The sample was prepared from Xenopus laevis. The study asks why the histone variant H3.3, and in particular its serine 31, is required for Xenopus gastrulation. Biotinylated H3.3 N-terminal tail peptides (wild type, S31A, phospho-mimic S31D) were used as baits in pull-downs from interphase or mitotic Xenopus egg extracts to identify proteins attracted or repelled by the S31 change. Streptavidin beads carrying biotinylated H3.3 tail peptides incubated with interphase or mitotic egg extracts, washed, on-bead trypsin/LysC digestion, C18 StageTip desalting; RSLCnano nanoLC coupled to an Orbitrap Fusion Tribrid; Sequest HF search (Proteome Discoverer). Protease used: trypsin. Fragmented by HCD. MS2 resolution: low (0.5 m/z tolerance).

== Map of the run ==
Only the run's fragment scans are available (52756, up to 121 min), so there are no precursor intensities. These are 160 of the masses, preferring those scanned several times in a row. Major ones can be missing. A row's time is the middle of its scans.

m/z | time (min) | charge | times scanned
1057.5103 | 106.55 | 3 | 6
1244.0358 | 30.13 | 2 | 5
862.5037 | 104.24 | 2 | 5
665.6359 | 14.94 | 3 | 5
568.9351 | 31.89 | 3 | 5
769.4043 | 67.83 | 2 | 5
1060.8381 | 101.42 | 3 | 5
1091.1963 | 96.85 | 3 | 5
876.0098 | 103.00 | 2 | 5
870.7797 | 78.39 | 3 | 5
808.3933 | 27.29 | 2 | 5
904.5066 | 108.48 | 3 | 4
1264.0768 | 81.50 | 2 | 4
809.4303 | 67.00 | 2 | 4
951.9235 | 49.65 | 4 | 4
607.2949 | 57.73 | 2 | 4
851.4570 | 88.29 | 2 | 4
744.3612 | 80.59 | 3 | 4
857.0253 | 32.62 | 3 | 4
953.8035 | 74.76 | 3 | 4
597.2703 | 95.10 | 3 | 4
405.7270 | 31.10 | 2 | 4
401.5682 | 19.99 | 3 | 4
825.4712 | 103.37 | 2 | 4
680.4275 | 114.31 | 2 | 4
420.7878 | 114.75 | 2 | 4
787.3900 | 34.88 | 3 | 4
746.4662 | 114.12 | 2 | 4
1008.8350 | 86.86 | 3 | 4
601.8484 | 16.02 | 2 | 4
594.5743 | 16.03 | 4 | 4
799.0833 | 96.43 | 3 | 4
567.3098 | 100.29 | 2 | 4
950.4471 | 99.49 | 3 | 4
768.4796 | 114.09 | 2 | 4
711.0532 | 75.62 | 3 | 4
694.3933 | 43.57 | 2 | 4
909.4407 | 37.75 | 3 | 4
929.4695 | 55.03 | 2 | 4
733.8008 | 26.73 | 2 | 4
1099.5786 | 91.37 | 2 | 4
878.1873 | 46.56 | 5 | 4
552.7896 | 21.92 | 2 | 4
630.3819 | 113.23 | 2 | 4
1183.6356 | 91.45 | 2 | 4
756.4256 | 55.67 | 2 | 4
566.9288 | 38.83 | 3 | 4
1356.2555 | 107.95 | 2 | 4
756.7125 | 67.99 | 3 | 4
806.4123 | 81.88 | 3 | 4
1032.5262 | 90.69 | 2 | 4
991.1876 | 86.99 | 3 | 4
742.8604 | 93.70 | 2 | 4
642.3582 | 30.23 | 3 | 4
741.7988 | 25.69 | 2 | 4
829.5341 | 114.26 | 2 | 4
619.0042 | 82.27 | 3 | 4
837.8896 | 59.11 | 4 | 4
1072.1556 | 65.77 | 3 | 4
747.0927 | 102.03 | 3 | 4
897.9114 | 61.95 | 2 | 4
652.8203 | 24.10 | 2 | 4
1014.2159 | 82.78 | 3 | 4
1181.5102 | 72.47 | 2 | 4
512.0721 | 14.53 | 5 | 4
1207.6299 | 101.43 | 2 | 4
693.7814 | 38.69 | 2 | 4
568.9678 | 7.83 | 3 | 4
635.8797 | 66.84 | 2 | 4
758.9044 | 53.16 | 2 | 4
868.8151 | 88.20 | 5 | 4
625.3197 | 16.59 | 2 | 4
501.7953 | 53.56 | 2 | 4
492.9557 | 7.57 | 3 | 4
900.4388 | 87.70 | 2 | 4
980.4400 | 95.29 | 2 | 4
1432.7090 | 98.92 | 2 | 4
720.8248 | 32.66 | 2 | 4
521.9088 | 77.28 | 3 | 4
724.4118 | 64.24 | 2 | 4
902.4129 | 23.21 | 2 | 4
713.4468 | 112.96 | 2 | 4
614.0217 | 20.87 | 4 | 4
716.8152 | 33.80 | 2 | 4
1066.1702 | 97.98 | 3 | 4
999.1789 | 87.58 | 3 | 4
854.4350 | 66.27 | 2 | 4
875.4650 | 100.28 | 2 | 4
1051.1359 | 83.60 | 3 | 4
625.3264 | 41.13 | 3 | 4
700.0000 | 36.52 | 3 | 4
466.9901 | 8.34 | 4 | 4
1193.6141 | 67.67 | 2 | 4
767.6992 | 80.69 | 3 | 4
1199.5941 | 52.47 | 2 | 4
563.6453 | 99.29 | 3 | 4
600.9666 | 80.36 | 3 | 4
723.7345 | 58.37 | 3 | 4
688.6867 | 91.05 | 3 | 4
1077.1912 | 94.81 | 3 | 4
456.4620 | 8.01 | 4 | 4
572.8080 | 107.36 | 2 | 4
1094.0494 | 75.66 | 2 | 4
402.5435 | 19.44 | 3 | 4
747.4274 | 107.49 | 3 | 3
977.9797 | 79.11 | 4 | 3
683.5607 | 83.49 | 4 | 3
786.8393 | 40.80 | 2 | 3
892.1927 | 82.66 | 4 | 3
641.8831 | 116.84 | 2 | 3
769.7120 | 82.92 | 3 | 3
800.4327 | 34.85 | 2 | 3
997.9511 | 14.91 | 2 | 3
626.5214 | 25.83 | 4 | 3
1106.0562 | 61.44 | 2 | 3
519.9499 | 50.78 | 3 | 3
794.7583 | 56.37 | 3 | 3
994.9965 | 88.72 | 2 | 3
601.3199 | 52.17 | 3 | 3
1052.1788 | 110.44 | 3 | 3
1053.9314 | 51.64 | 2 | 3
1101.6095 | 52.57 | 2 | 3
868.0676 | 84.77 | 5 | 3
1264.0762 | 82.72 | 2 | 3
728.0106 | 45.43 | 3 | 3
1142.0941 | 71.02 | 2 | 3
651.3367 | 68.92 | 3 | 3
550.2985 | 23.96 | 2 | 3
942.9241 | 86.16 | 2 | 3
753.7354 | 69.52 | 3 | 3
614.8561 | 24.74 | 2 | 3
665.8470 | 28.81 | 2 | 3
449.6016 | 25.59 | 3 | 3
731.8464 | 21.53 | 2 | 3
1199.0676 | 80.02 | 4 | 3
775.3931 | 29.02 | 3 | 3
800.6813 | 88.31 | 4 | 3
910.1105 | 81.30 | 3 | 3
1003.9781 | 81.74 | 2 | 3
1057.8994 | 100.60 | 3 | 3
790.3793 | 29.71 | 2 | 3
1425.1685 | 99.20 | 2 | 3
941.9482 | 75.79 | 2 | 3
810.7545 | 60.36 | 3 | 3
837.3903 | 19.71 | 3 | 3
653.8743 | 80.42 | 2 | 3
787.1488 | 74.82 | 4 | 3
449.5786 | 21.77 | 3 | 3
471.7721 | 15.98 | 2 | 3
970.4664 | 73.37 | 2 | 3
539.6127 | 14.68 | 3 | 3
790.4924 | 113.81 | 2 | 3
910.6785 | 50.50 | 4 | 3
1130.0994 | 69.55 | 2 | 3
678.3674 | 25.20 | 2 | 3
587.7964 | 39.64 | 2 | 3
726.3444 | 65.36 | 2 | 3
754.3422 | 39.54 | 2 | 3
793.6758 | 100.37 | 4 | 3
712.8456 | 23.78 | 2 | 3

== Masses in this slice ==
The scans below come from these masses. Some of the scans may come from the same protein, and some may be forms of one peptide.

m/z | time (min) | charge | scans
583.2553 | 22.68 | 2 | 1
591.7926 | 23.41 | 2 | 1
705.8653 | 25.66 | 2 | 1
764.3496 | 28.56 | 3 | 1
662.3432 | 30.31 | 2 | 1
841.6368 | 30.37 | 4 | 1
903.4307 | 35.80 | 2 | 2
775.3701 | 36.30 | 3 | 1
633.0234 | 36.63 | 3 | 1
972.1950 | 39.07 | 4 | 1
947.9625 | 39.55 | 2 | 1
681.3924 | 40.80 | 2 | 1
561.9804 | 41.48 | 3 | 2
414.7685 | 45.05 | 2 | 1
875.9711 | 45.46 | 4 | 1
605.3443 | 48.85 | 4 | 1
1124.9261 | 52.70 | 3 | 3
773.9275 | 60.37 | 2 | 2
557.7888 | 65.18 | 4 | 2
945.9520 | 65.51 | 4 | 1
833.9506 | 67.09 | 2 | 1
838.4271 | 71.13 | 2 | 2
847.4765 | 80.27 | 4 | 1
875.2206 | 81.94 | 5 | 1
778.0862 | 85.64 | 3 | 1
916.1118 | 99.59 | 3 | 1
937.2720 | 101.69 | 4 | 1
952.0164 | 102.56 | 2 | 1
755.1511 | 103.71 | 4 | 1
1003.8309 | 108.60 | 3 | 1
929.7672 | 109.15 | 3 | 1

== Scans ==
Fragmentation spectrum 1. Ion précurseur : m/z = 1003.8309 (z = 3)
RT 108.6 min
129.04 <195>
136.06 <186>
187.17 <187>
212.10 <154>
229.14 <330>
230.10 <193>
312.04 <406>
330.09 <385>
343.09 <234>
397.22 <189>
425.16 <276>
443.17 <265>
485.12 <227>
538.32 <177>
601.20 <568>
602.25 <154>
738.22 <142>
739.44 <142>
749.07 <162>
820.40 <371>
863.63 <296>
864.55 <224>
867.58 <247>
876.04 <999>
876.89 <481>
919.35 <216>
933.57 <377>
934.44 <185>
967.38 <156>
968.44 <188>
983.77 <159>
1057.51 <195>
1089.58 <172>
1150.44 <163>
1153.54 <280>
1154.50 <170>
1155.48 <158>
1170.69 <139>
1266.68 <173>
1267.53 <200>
Identified fragments:
129.04,y1-18
229.14,b2
312.04,b3-18
330.09,b3
425.16,b4-18
443.17,b4
538.32,b5-18
601.20,y5
602.25,y5 M+1
738.22,y6
863.63,b16-18(2+)
876.04,y16(2+)
933.57,y17(2+)
967.38,y9
1153.54,y10
1154.50,y10 M+1
1266.68,y11
Proposed sequence: LDTLLDNLFVDPNTGDIWTGAHPNGWK
Reliability: about even, 45%
Other contenders: LDTLLDNLFVDPNTGDLWTGAHPNGWK (about even, 45%)
The I/L forms fit the peaks equally well.

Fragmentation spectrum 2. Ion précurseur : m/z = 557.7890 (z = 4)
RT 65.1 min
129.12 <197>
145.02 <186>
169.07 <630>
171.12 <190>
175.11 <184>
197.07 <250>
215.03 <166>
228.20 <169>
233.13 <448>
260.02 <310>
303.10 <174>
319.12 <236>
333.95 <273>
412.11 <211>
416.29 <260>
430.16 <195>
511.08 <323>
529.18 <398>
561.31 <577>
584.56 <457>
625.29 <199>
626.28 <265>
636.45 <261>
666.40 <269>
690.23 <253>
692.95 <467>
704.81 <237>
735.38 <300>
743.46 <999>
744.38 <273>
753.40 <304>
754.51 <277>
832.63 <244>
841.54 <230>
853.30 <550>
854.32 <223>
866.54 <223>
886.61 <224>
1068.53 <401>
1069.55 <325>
Identified fragments:
129.12,y1-18
145.02,b2
260.02,b3
303.10,y2
333.95,y5(2+)
416.29,y3
430.16,b5-18
561.31,y15(3+)
584.56,y10(2+)
626.28,b7-18
666.40,y5
692.95,y12(2+)
735.38,y6-18
743.46,y13(2+)
753.40,y6
832.63,y15-18(2+)
841.54,y15(2+) or b17-18(2+)
866.54,y7
1068.53,y9
1069.55,y9 M+1
Proposed sequence: SGDSTVPVTNCVSDISHLIRK
Reliability: almost certain, 99%

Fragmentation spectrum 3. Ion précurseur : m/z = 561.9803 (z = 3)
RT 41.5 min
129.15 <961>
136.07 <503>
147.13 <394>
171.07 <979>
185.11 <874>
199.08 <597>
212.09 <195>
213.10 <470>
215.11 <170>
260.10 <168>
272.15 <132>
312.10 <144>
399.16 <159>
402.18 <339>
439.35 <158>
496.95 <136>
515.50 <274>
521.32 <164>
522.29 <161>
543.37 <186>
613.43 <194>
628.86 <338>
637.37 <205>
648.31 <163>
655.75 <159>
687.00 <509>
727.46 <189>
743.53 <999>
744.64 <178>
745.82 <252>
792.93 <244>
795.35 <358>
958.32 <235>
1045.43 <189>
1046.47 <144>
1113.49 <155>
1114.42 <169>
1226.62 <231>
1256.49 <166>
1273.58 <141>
Identified fragments:
129.15,y1-18
147.13,y1
171.07,a2
199.08,b2
260.10,y2
312.10,b3
515.50,y9(2+)
613.43,y5-18
637.37,y11(2+) or b6-18
687.00,y12(2+)
727.46,y6-18
743.53,y13(2+)
792.93,y14(2+)
958.32,y8
1273.58,y11
Proposed sequence: VVLVEDAGRNEELIK
Reliability: almost certain, 99%

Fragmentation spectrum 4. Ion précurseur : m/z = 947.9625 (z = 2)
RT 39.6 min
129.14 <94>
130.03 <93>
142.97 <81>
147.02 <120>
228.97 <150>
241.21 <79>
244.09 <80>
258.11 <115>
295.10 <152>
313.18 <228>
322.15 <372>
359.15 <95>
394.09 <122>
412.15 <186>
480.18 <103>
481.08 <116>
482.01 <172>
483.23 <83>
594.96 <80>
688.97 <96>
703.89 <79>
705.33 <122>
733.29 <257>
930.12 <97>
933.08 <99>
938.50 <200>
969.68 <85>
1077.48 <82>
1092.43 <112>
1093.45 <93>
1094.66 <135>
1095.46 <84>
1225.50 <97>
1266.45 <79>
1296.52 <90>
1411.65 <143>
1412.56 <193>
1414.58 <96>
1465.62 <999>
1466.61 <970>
Identified fragments:
142.97,b2
313.18,b4-18 or y3-18
412.15,b5-18
703.89,b15(2+)
733.29,y15(2+)
1077.48,y11
1465.62,y15
1466.61,y15 M+1
Proposed sequence: AASTVPCTSSTGETITGVGR
Reliability: about even, 60%

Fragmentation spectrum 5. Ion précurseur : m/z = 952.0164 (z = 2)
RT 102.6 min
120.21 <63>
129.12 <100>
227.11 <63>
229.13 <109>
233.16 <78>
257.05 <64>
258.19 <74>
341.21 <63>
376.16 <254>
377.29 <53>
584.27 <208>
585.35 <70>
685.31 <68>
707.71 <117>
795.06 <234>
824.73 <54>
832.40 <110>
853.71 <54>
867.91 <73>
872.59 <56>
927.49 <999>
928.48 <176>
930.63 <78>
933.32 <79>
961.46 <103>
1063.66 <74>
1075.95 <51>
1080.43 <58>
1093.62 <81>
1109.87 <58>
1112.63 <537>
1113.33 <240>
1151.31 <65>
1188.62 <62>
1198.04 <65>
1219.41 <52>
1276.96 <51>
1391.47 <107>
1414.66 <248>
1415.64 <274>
Identified fragments:
129.12,y1-18 or y2-18(2+)
229.13,b2
257.05,y2-18
258.19,y2-17
376.16,b3
377.29,b3 M+1
584.27,y5
585.35,y5 M+1
685.31,y6
707.71,y12(2+)
832.40,y7
961.46,y8
1188.62,y10
1414.66,y12
1415.64,y12 M+1
Proposed sequence: LDFLPENIEFTPIVQK
Reliability: almost certain, 99%

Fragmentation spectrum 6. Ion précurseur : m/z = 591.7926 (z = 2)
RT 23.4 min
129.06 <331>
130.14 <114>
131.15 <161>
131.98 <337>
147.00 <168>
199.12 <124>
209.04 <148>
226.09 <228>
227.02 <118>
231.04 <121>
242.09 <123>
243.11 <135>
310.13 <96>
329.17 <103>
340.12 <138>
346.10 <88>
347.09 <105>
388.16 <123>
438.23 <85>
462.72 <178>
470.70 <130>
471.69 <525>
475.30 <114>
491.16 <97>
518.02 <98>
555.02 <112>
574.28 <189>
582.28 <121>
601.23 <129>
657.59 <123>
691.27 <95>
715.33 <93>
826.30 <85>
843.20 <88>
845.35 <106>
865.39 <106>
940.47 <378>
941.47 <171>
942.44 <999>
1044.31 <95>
Identified fragments:
129.06,y1-18
147.00,y1
226.09,b2-17
243.11,b2
310.13,y2
340.12,b3
438.23,y3
470.70,y7(2+)
582.28,b5
601.23,y4
845.35,a7
940.47,y7
941.47,y7 M+1
Proposed sequence: NQPEIYQYK
Reliability: almost certain, 99%

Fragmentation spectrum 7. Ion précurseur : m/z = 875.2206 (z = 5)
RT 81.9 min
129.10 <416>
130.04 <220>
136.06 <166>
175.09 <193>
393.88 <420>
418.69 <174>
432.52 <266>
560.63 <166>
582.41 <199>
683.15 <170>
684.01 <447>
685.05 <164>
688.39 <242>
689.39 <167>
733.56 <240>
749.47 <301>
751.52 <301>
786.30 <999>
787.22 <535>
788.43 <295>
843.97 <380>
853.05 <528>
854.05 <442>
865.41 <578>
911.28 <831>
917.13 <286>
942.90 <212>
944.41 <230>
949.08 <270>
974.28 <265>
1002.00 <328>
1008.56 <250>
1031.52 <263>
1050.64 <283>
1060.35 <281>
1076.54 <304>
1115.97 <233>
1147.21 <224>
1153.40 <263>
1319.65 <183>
Identified fragments:
175.09,y1
393.88,y6(2+)
683.15,b12(2+)
786.30,y6
787.22,y6 M+1
865.41,b7-18
917.13,y7 or b24(3+)
974.28,y8
1050.64,b28(3+)
Proposed sequence: KDKERPEISPPSDFEHTIHVGFDSITGEFTGMPEQWAR via the M+1 peak
Reliability: about even, 60%

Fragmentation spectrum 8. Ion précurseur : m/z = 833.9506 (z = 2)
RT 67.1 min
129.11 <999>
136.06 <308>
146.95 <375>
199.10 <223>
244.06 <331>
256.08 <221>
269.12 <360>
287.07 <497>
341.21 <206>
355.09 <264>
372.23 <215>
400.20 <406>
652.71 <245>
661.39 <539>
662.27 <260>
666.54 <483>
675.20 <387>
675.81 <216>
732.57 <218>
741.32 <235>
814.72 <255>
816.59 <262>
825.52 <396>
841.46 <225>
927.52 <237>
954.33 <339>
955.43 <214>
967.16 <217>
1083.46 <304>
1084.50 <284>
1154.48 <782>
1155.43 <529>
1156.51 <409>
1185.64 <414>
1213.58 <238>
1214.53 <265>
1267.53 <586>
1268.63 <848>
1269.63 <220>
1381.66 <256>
Identified fragments:
269.12,b3-18
287.07,b3
372.23,a4
400.20,b4
675.20,b12(2+)
841.46,y6
954.33,y7
955.43,y7 M+1
1083.46,y8
1154.48,y9
1155.43,y9 M+1
1267.53,y10
Proposed sequence: ASQIIAEIRETHLW
Reliability: almost certain, 99%

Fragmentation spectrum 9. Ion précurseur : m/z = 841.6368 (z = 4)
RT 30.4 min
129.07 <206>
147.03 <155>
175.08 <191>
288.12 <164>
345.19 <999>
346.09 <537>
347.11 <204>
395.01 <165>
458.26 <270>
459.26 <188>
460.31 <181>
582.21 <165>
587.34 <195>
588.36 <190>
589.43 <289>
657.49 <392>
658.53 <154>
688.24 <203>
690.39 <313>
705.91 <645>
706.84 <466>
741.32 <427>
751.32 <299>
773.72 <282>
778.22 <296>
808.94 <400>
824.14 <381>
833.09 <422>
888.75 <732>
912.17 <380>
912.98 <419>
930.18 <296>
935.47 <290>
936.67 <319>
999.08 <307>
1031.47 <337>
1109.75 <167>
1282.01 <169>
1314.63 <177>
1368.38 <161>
Identified fragments:
129.07,y1-18
147.03,y1
458.26,b5
657.49,y12(2+)
705.91,y13(2+)
741.32,y14(2+)
778.22,y21(3+)
888.75,y24(3+)
935.47,y8
1282.01,y23(2+)
Proposed sequence: GSEPSTAATDDDDFDDDKAPPPAIAPRPEHTK
Reliability: highly likely, 90%

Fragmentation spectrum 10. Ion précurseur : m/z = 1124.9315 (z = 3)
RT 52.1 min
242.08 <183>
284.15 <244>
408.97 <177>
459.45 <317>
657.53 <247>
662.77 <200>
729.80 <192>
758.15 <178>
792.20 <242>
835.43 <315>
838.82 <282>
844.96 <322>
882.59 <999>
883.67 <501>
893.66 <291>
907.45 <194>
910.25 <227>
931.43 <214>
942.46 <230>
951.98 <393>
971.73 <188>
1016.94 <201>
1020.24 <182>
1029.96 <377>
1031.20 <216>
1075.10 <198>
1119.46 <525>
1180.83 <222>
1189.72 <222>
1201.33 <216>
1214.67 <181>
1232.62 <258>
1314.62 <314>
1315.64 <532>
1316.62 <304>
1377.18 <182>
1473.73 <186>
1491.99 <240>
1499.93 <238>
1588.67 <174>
Identified fragments:
459.45,y4
729.80,b13(2+)
758.15,b14(2+)
893.66,b17(2+)
1029.96,b20(2+)
1214.67,b11-17
1314.62,y12
Proposed sequence: KKPTPIQLNPNPEGTAVNGTPTAETNLEALQK via the M+1 peak
Reliability: less likely, 25%
Other contenders: KKPTPIQLNPNPEGTAVN(deam)GTPTAETNLEALQK (less likely, 5%); KKPTPIQLNPN(deam)PEGTAVNGTPTAETNLEALQK (less likely, 5%)

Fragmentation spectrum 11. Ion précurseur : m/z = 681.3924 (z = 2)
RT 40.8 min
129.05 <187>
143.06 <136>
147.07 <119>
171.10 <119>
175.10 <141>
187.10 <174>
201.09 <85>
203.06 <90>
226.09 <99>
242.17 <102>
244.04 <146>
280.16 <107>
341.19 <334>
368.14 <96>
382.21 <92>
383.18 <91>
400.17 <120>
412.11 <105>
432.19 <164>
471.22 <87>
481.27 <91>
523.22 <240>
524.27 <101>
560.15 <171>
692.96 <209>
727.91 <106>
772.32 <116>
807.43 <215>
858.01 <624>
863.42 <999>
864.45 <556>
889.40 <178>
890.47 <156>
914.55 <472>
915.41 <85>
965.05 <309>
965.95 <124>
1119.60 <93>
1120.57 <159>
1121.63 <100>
Identified fragments:
129.05,y1-18
143.06,b2
147.07,y1
226.09,y2-18
242.17,b3
244.04,y2
341.19,y3
368.14,b5-18
412.11,y4
432.19,y9(2+)
471.22,a6
481.27,b6-18
863.42,y9
864.45,y9 M+1
1120.57,y12
1121.63,y12 M+1
Proposed sequence: AAVGSLPPASVAPPK
Reliability: almost certain, 99%

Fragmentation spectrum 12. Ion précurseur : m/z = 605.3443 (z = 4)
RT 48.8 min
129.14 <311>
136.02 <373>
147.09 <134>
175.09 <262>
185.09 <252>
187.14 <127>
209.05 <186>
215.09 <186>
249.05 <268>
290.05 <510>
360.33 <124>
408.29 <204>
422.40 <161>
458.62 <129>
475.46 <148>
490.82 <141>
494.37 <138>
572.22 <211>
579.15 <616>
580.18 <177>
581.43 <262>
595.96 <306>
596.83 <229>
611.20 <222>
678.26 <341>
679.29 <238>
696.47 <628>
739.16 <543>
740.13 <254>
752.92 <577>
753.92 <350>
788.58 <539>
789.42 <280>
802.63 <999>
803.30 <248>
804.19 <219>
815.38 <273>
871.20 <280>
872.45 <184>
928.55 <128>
Identified fragments:
175.09,y1
290.05,y2
408.29,y7(2+)
579.15,y5
580.18,y5 M+1
678.26,y6
696.47,b13(2+)
752.92,b14(2+)
802.63,b15(2+)
815.38,y7
871.20,b16(2+)
Proposed sequence: GTGVVTRRPLILQLVHVSSDDR
Reliability: highly likely, 90%

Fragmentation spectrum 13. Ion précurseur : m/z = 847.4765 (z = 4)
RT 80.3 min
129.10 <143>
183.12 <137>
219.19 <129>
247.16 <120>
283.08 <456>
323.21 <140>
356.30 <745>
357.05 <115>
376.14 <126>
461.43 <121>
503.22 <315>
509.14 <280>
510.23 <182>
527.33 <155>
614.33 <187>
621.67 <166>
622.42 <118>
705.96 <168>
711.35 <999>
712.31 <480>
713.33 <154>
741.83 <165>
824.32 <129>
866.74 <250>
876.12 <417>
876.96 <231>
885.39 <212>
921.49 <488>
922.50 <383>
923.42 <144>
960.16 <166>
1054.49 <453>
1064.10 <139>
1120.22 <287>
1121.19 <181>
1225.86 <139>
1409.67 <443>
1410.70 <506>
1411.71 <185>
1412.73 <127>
Identified fragments:
129.10,b2
356.30,y7(2+)
461.43,y9(2+)
527.33,y5
614.33,y6
705.96,b15(2+)
711.35,y7
712.31,y7 M+1
824.32,y8
876.12,b18(2+)
921.49,y9
960.16,y27(3+)
1064.10,y20-18(2+)
1409.67,y13
1410.70,b15
1411.71,b15 M+1
Proposed sequence: AGVPGQPEPPKPSAPVQLKVPYDLPLPSGVVPR
Reliability: highly likely, 90%

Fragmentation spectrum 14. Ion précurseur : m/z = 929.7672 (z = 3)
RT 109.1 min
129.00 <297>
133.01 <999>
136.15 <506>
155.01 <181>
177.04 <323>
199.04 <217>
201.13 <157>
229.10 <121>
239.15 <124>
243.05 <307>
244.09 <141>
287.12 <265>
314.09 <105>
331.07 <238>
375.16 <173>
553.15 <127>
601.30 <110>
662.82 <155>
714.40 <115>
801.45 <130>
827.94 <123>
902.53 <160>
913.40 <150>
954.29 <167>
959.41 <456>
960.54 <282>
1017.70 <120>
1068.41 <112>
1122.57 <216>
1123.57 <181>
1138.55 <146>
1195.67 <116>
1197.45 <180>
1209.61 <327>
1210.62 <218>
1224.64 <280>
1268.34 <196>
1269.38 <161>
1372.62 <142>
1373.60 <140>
Identified fragments:
136.15,Imm-Y
229.10,y2-17
331.07,b3-18
601.30,y5
714.40,y6
801.45,y7
902.53,y8
959.41,y9
960.54,y9 M+1
1068.41,b10
1122.57,y10
1123.57,y10 M+1
1197.45,b11
1209.61,y11
1210.62,y11 M+1
1268.34,b12
1269.38,b12 M+1
1372.62,y12
1373.60,y12 M+1
Proposed sequence: KYGETADECAEAFYSYGTSLLELAR
Reliability: almost certain, 99%

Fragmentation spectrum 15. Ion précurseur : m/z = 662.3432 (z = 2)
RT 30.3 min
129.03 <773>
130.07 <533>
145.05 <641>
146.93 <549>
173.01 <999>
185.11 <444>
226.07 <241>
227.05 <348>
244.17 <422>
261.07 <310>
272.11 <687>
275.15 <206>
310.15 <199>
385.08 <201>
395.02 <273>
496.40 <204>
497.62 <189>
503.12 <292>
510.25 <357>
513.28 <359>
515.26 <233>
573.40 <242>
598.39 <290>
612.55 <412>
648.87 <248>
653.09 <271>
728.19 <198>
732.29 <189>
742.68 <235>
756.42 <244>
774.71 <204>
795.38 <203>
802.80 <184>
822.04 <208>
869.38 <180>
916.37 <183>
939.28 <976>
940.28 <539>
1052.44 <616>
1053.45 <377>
Identified fragments:
129.03,y1-18
145.05,a2
146.93,y1
173.01,b2
244.17,a3
272.11,b3
310.15,y2
385.08,b4
510.25,y4
653.09,prec-18(2+)
939.28,y8
940.28,y8 M+1
1052.44,y9
1053.45,y9 M+1
Proposed sequence: TAVLAENDTVYK
Reliability: almost certain, 99%

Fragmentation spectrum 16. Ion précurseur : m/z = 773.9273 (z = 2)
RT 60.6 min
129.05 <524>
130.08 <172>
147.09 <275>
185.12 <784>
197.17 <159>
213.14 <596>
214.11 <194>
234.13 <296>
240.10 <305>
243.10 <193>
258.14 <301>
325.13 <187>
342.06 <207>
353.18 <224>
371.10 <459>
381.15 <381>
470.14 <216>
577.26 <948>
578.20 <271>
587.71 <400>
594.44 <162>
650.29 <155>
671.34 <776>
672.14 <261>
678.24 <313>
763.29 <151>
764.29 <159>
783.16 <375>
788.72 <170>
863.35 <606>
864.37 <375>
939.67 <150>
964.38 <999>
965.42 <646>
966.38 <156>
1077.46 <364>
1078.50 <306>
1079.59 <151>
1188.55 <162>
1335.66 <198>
Identified fragments:
129.05,y1-18
147.09,y1
185.12,a2
213.14,b2
234.13,y2
342.06,b3
381.15,y3
470.14,b4
577.26,y5
578.20,y5 M+1
594.44,y11-18(2+)
678.24,y6
863.35,y8
864.37,y8 M+1
964.38,y9
965.42,y9 M+1
1077.46,y10
1078.50,y10 M+1
1188.55,y11-17
Proposed sequence: VLEQLTGQTPVFSK
Reliability: almost certain, 99%

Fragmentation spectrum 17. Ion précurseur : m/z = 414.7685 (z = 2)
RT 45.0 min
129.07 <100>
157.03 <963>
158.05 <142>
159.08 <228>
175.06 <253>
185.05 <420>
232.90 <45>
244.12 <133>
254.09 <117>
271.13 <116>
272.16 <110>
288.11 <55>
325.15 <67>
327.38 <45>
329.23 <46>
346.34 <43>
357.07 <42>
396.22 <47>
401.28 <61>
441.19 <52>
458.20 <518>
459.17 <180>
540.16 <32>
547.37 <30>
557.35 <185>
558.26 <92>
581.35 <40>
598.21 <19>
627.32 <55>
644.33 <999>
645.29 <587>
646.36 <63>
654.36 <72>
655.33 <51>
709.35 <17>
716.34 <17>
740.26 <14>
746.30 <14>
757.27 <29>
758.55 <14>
Identified fragments:
157.03,a2 or y1-18
175.06,y1
185.05,b2
244.12,a3
254.09,b3-18
271.13,y2-17
272.16,b3
288.11,y2
401.28,y3
441.19,y4-17
458.20,y4
459.17,y4 M+1
557.35,y5
558.26,y5 M+1
627.32,y6-17
644.33,y6
654.36,b7
Proposed sequence: ALSVGLLR
Reliability: almost certain, 99%

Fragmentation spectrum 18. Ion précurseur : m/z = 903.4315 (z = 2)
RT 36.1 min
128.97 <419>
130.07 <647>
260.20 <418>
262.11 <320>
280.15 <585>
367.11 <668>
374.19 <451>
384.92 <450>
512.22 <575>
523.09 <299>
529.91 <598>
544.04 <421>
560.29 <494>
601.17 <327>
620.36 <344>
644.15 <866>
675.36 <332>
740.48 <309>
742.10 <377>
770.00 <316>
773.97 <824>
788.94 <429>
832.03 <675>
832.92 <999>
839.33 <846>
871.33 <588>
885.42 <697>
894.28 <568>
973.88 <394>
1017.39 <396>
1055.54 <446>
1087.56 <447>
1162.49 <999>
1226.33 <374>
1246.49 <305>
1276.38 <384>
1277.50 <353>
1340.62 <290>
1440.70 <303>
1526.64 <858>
Identified fragments:
128.97,y1-18
260.20,y2
262.11,b3-18
280.15,b3
367.11,b4
374.19,y3
512.22,b5-18
560.29,y4
644.15,b6
675.36,y5
773.97,b13(2+)
894.28,prec-18(2+)
1162.49,y9
1246.49,b11
1276.38,y10
1277.50,y10 M+1
1526.64,y12
Proposed sequence: AAHSYNPKDFDWNLK
Reliability: almost certain, 99%

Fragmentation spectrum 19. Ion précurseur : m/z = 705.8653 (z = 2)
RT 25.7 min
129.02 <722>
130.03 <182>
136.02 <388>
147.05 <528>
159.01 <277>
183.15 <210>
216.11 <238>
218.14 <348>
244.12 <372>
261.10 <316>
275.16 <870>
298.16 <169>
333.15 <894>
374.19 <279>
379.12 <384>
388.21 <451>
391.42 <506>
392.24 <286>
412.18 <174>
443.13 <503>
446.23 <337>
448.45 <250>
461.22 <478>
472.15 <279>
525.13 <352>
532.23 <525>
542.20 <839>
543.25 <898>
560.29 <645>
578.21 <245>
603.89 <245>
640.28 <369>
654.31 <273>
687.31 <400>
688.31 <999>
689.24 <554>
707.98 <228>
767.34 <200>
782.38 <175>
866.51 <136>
Identified fragments:
129.02,y1-18
147.05,y1
159.01,a2
275.16,y2
298.16,b3-17
412.18,y3 or b4-18
525.13,y4
603.89,y10-18(2+)
654.31,y5
767.34,y6
866.51,y7
Proposed sequence: VSQDDVLELHQK
Reliability: almost certain, 99%

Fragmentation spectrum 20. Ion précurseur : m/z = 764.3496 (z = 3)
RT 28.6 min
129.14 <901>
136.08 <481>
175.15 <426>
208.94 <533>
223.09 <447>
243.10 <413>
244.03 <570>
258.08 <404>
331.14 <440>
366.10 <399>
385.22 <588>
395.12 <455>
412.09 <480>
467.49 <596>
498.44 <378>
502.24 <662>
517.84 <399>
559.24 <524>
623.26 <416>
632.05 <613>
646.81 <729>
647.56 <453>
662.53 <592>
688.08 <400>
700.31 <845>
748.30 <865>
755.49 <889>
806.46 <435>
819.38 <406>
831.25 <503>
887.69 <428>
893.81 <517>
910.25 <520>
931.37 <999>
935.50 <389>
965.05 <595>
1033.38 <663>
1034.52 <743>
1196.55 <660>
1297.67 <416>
Identified fragments:
129.14,y1-18
136.08,Imm-Y
244.03,b2
331.14,b3
748.30,y6
806.46,y14(2+)
819.38,y7
887.69,y15(2+)
931.37,y16(2+)
1033.38,y9
1196.55,y10
1297.67,y11
Proposed sequence: QDSVSYDAQTYDVASKEQEK
Reliability: almost certain, 98%

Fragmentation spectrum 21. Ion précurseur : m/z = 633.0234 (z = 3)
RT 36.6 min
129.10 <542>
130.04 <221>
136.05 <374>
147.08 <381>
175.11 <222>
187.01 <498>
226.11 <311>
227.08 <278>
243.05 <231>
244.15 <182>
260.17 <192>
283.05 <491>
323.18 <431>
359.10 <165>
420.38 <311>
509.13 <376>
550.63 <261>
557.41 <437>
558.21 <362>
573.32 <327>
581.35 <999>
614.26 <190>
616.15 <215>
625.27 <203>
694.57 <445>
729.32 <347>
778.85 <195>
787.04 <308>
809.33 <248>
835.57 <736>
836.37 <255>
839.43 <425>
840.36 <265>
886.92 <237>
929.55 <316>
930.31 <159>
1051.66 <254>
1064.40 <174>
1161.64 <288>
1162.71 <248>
Identified fragments:
129.10,b2 or y1-18
147.08,y1
243.05,y2-17
260.17,y2
323.18,y9(3+)
420.38,y8(2+)
557.41,y16(3+)
581.35,y11(2+)
694.57,y13(2+)
787.04,y15(2+)
835.57,y16(2+)
839.43,y8
840.36,y8 M+1
1064.40,y10
1161.64,y11
1162.71,y11 M+1
Proposed sequence: AGVPGQPEPPKPSAPVQLK
Reliability: almost certain, 99%

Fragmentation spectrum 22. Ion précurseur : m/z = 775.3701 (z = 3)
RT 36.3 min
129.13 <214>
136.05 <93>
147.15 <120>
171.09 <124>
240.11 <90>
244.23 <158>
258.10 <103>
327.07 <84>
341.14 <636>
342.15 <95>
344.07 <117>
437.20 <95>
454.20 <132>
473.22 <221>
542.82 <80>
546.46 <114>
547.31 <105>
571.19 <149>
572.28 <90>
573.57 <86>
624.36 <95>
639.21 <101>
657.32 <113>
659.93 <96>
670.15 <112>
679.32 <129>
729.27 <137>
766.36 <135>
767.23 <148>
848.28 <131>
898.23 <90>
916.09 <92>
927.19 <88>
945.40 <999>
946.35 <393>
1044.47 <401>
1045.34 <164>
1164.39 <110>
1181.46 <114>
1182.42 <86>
Identified fragments:
129.13,y1-18
147.15,y1
240.11,b2-18
258.10,b2
327.07,a3
437.20,b4-17
454.20,b4
473.22,y8(2+)
639.21,b6
679.32,b7-17
729.27,y6-18
767.23,b8
848.28,y7
945.40,y8
946.35,y8 M+1
1044.47,y9
1045.34,y9 M+1
1181.46,b13
1182.42,b13 M+1
Proposed sequence: QEPVANGAGNGDAVVPTNEEVEK
Reliability: highly likely, 90%

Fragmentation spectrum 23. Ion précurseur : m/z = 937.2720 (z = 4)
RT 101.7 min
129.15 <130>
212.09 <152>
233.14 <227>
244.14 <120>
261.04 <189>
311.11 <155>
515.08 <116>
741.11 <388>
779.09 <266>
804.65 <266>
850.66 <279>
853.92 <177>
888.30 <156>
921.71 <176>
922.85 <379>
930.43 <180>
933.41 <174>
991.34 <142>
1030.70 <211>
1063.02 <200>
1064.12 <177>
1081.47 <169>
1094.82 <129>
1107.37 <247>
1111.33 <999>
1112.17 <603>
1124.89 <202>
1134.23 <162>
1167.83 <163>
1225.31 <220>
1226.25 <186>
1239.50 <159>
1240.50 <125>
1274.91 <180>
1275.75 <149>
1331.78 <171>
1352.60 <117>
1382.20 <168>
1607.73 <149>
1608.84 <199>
Identified fragments:
233.14,a2
261.04,b2
741.11,y20(3+)
779.09,y21(3+)
804.65,y14(2+)
853.92,y15(2+)
921.71,y25(3+)
1063.02,y19(2+)
1111.33,y20(2+)
1167.83,y21(2+)
1225.31,y22(2+)
1239.50,y10
1240.50,y10 M+1
1274.91,y23(2+)
1382.20,y25(2+)
1607.73,y14
Proposed sequence: IFSPNVVNLTLVDLPGMTKVPVGDQPKDIEIQIR
Reliability: highly likely, 90%

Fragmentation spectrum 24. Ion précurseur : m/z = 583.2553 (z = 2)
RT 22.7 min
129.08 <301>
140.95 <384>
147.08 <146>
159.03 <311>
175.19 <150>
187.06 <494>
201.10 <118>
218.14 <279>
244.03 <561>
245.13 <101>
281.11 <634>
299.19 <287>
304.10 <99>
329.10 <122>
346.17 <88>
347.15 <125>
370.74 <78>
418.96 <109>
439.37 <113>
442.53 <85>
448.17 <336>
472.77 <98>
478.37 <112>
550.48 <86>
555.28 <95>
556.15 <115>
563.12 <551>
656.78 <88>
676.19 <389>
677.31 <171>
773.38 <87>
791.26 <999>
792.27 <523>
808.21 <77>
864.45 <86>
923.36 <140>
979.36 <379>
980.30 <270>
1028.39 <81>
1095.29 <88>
Identified fragments:
129.08,y1-18
147.08,y1
159.03,a2
187.06,b2
201.10,y2-17
218.14,y2
244.03,b3
329.10,y3-18
347.15,y3
448.17,y4
563.12,y5
676.19,y6
677.31,y6 M+1
773.38,y7-18
791.26,y7
792.27,y7 M+1
979.36,y9
980.30,y9 M+1
Proposed sequence: ADGMDIDTEAK
Reliability: almost certain, 99%

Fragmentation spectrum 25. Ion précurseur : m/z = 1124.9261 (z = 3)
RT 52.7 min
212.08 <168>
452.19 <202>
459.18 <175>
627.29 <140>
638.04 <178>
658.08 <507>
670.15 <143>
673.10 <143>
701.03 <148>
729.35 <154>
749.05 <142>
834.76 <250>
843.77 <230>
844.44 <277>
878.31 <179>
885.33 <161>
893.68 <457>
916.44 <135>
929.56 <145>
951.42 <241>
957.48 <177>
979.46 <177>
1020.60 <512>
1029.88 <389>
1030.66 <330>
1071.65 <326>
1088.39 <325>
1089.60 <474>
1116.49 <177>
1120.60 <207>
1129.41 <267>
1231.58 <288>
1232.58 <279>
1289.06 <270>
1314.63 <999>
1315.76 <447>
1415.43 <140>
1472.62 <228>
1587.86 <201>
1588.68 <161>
Identified fragments:
459.18,y4
658.08,y12(2+)
729.35,b13(2+)
834.76,b16-18(2+) or y16-18(2+)
843.77,y16(2+) or b16(2+)
893.68,b17(2+)
916.44,y8
951.42,b18(2+)
979.46,b19(2+)
1020.60,b9
1029.88,b20(2+)
1071.65,y21(2+)
1089.60,a10
1116.49,y10
1129.41,b22(2+)
1231.58,b11
1232.58,b11 M+1
1314.63,y12
1315.76,y12 M+1
1472.62,y14
1587.86,y15
1588.68,y15 M+1
Proposed sequence: KKPTPIQLNPNPEGTAVN(deam)GTPTAETNLEALQK
Reliability: more likely than not, 75%

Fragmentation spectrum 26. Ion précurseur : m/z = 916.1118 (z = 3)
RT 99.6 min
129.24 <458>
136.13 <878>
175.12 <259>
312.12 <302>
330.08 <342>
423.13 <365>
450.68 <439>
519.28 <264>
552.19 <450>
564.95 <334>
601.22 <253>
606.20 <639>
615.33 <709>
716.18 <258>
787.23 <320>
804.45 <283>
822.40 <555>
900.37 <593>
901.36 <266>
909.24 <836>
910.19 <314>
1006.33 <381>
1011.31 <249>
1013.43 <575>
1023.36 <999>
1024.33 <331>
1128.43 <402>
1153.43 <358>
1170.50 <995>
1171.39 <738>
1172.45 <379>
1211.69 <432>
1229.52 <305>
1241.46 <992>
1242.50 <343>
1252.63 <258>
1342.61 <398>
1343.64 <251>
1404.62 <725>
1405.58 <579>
Identified fragments:
136.13,Imm-Y
175.12,y1
423.13,y3
450.68,b7(2+)
552.19,y4
564.95,b9(2+)
601.22,b5
615.33,b10(2+)
787.23,b6
804.45,y7-18
822.40,y7
900.37,b7
901.36,b7 M+1
909.24,y8
910.19,y8 M+1
1013.43,b8
1023.36,y9
1024.33,y9 M+1
1128.43,b9
1153.43,b20-18(2+) or y10-17
1170.50,y10
1171.39,y10 M+1
1229.52,b10
1241.46,y11
1242.50,y11 M+1
1342.61,b11
1343.64,b11 M+1
1404.62,y12
1405.58,y12 M+1
Proposed sequence: NSDRQWLIDTLYAFNSGNVETFR
Reliability: almost certain, 99%

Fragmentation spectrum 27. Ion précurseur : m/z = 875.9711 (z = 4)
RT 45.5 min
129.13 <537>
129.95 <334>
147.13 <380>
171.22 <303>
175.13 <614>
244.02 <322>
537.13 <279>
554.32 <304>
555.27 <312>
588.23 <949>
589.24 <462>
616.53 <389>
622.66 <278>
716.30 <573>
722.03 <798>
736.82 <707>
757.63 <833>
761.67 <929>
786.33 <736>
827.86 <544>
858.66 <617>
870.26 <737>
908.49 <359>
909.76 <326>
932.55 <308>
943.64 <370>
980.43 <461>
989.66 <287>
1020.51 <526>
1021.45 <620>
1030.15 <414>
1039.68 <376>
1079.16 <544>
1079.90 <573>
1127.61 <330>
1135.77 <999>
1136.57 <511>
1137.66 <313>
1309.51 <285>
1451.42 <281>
Identified fragments:
129.13,b2(2+) or y1-18
147.13,y1
616.53,b11(2+)
622.66,y11(2+)
716.30,y6
722.03,y13(2+)
757.63,y22(3+)
827.86,y24(3+)
858.66,y16(2+)
943.64,y8 or y18(2+)
1020.51,b9
1030.15,b20(2+)
1135.77,y22(2+)
Proposed sequence: KKPTPIQLNPNPEGTAVN(deam)GTPTAETNLEALQKK
Reliability: more likely than not, 80%

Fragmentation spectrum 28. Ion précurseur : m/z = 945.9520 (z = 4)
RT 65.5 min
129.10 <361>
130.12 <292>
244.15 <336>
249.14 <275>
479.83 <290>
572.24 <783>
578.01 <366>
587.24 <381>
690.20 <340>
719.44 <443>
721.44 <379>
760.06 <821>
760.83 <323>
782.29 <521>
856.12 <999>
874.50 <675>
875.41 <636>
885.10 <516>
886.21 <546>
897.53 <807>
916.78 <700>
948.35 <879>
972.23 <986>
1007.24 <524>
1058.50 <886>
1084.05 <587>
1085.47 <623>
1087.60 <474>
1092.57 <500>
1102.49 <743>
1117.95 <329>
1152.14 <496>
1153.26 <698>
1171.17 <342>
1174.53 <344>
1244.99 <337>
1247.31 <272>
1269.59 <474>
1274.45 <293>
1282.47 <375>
Identified fragments:
690.20,y6
856.12,y16(2+)
874.50,y8
972.23,y18(2+)
1007.24,y19(2+)
1058.50,y20(2+)
1084.05,b22(2+)
1085.47,b11
1152.14,y22(2+)
1269.59,y24(2+)
1282.47,y12
Proposed sequence: LNAAHYSTGAVSASFTSTAMTPETTHEAAAIAEDTVR via the M+1 peak
Reliability: highly likely, 90%

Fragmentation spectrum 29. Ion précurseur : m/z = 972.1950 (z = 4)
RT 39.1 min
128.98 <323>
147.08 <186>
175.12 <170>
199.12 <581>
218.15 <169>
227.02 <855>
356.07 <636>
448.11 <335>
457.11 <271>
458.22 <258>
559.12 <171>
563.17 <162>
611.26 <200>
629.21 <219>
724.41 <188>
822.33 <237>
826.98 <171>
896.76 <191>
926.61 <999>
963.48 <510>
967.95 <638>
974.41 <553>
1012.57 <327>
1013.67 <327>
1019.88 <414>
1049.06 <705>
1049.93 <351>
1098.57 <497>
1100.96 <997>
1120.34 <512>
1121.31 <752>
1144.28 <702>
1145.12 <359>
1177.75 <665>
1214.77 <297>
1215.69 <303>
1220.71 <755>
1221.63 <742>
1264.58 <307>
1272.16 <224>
Compared with scan 24, the neutral mass is about 2720.25 Da heavier. Recurring here: that scan's y1, y2, y4 and y5.
Identified fragments:
128.98,y1-18
147.08,y1
199.12,a2
218.15,y2
227.02,b2
356.07,b3
448.11,y4
457.11,b4
563.17,y5
611.26,b6-18
629.21,b6
896.76,b17(2+)
926.61,y18(2+)
967.95,prec-18(4+)
1012.57,y20(2+)
1019.88,y30(3+)
1049.06,y31(3+)
1098.57,y22(2+)
1100.96,b22-18(2+)
1120.34,y33(3+)
1177.75,y35(3+)
1220.71,y24(2+) or y36(3+)
Proposed sequence: PEETATLSTGTEKTEDTATAPSTSADKADGMDIDTEAK
Reliability: highly likely, 90%

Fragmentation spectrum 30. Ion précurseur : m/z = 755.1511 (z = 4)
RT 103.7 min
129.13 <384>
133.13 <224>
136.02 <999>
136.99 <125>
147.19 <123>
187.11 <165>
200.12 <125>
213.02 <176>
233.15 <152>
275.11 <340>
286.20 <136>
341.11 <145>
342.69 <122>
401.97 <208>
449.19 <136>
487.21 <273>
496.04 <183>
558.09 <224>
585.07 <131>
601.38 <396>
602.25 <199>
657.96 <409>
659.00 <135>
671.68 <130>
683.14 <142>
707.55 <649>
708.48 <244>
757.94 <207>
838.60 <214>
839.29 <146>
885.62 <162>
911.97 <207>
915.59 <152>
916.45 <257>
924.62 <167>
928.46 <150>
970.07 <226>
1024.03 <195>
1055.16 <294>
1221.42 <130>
Identified fragments:
129.13,y1-18
136.02,Imm-Y
147.19,y1
275.11,y2
487.21,y4
601.38,y11(2+)
657.96,y12(2+)
707.55,y13(2+)
757.94,y20(3+)
838.60,y15(2+)
911.97,y16(2+)
1221.42,y22(2+)
Proposed sequence: YDPSIGIYGLDFYVVLGRPGFSIPDKK via the M+1 peak
Reliability: highly likely, 90%

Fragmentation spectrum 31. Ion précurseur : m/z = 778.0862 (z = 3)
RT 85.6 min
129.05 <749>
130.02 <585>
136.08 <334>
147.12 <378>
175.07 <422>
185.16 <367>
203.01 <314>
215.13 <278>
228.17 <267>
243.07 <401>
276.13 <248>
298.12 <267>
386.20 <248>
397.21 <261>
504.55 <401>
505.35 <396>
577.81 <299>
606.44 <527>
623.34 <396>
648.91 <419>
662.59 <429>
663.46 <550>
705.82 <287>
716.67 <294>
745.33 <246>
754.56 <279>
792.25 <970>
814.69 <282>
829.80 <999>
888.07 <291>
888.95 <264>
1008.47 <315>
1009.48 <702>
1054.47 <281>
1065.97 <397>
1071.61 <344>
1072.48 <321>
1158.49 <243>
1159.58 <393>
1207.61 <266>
Identified fragments:
129.05,y1-18
147.12,y1
175.07,a2
203.01,b2
298.12,b3-18
397.21,y3
623.34,y5
814.69,y13(2+)
888.07,y14(2+)
1009.48,y16(2+)
1065.97,y17(2+)
Proposed sequence: TTIELFKFEEEENVLLHLK
Reliability: highly likely, 90%

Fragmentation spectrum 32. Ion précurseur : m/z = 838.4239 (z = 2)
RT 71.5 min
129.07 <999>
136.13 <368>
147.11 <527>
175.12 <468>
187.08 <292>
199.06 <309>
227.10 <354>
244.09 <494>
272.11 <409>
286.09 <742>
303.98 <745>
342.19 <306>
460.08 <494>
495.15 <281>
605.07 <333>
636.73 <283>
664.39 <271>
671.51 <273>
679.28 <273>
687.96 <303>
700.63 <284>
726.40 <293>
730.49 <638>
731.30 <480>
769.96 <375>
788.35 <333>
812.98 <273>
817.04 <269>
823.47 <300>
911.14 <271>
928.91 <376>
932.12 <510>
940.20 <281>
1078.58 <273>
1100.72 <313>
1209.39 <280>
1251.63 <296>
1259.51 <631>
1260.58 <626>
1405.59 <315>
Identified fragments:
129.07,y1-18
147.11,y1
175.12,b2
286.09,b3-18
303.98,b3
460.08,y4
726.40,b8-18
932.12,y8
1259.51,y12
1260.58,y12 M+1
Proposed sequence: SSELGGNVDEVESLIK
Reliability: almost certain, 99%

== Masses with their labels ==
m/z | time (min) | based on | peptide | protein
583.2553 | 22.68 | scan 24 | ADGMDIDTEAK | Nuclear autoantigenic sperm protein (A0A974D3F5)
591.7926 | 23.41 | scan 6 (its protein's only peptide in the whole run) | NQPEIYQYK | elp6 (rests on one peptide)
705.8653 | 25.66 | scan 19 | VSQDDVLELHQK | psmb5.L
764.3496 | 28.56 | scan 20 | QDSVSYDAQTYDVASKEQEK | Midasin (A0A974HJW6)
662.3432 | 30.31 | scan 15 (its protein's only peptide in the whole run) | TAVLAENDTVYK | Lysosome-associated membrane glycoprotein 1 (A0A974DNR6) (rests on one peptide)
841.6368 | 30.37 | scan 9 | GSEPSTAATDDDDFDDDKAPPPAIAPRPEHTK | a variant or close relative of pak2.L
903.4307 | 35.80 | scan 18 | AAHSYNPKDFDWNLK | a variant or close relative of ythdf1.S
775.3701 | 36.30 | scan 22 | QEPVANGAGNGDAVVPTNEEVEK | Nuclear autoantigenic sperm protein (A0A974D3F5)
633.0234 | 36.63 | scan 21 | AGVPGQPEPPKPSAPVQLK | lgals3.L
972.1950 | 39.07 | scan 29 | PEETATLSTGTEKTEDTATAPSTSADKADGMDIDTEAK | Nuclear autoantigenic sperm protein (A0A974D3F5)
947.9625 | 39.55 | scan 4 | AASTVPCTSSTGETITGVGR (uncertain) | calcium/calmodulin-dependent protein kinase (Q9DFZ9), if the peptide is right
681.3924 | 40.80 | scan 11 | AAVGSLPPASVAPPK | ythdf2.S
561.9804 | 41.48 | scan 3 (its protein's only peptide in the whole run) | VVLVEDAGRNEELIK | Protein ECT2 (A0A974CSK9) (rests on one peptide)
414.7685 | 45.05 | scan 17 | ALSVGLLR | psmd13.S
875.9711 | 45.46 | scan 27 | KKPTPIQLNPNPEGTAVN(deam)GTPTAETNLEALQKK (uncertain) | map2k1, if the peptide is right
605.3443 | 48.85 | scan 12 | GTGVVTRRPLILQLVHVSSDDR | dnm1l.L
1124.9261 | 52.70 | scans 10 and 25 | KKPTPIQLNPNPEGTAVN(deam)GTPTAETNLEALQK (uncertain) | map2k1, if the peptide is right
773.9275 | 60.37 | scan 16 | VLEQLTGQTPVFSK | Large ribosomal subunit protein uL5 (A0A974DP64)
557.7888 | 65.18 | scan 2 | SGDSTVPVTNCVSDISHLIRK | Nuclear autoantigenic sperm protein (A0A974D3F5)
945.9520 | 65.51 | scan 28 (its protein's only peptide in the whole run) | LNAAHYSTGAVSASFTSTAMTPETTHEAAAIAEDTVR via the M+1 peak | ppil2.S (rests on one peptide)
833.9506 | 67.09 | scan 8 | ASQIIAEIRETHLW | dnm1l.L
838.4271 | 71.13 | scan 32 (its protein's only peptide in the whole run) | SSELGGNVDEVESLIK | Spectrin beta chain (A0A8J0V5P5) (rests on one peptide)
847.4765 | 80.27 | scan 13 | AGVPGQPEPPKPSAPVQLKVPYDLPLPSGVVPR | lgals3.L
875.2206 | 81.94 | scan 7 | KDKERPEISPPSDFEHTIHVGFDSITGEFTGMPEQWAR via the M+1 peak (uncertain) | pak2.L, if the peptide is right
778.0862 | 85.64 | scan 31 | TTIELFKFEEEENVLLHLK | pon2.L
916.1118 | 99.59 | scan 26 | NSDRQWLIDTLYAFNSGNVETFR | psmd13.S
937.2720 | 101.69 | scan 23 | IFSPNVVNLTLVDLPGMTKVPVGDQPKDIEIQIR | dnm1l.L
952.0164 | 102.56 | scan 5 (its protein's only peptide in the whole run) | LDFLPENIEFTPIVQK | Reticulon (A0A974HII8) (rests on one peptide)
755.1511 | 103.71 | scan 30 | YDPSIGIYGLDFYVVLGRPGFSIPDKK via the M+1 peak | Large ribosomal subunit protein uL5 (A0A974DP64)
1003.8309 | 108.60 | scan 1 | LDTLLDNLFVDPNTGDIWTGAHPNGWK (I or L uncertain) | pon2.L
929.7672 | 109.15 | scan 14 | KYGETADECAEAFYSYGTSLLELAR | Nuclear autoantigenic sperm protein (A0A974D3F5)

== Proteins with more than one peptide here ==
- Scans 1 and 31: 2 peptides of Paraoxonase (pon2.L, Q7ZTN3). These scans cover residues 140-158 and 265-291 of its 357 residues.
- Scans 2, 14, 22, 24 and 29: 5 peptides of Nuclear autoantigenic sperm protein (XELAEV_18023070mg, A0A974D3F5). These scans cover residues 2-39, 71-95, 514-534 and 554-576 of its 591 residues.
- Scans 8, 12 and 23: 3 peptides of Dynamin-1-like protein (dnm1l.L, A0A8J1MGP2). These scans cover residues 54-75, 147-180 and 721-734 of its 734 residues.
- Scans 13 and 21: 2 peptides of Galectin (lgals3.L, Q7ZSY1). These scans cover residues 108-140 of its 261 residues.
- Scans 16 and 30: 2 peptides of Large ribosomal subunit protein uL5 (XELAEV_18012629mg, A0A974DP64). These scans cover residues 38-51 and 118-144 of its 177 residues.
- Scans 17 and 26: 2 peptides of 26S proteasome non-ATPase regulatory subunit 13 (psmd13.S, Q66IX2). These scans cover residues 229-251 and 316-323 of its 378 residues.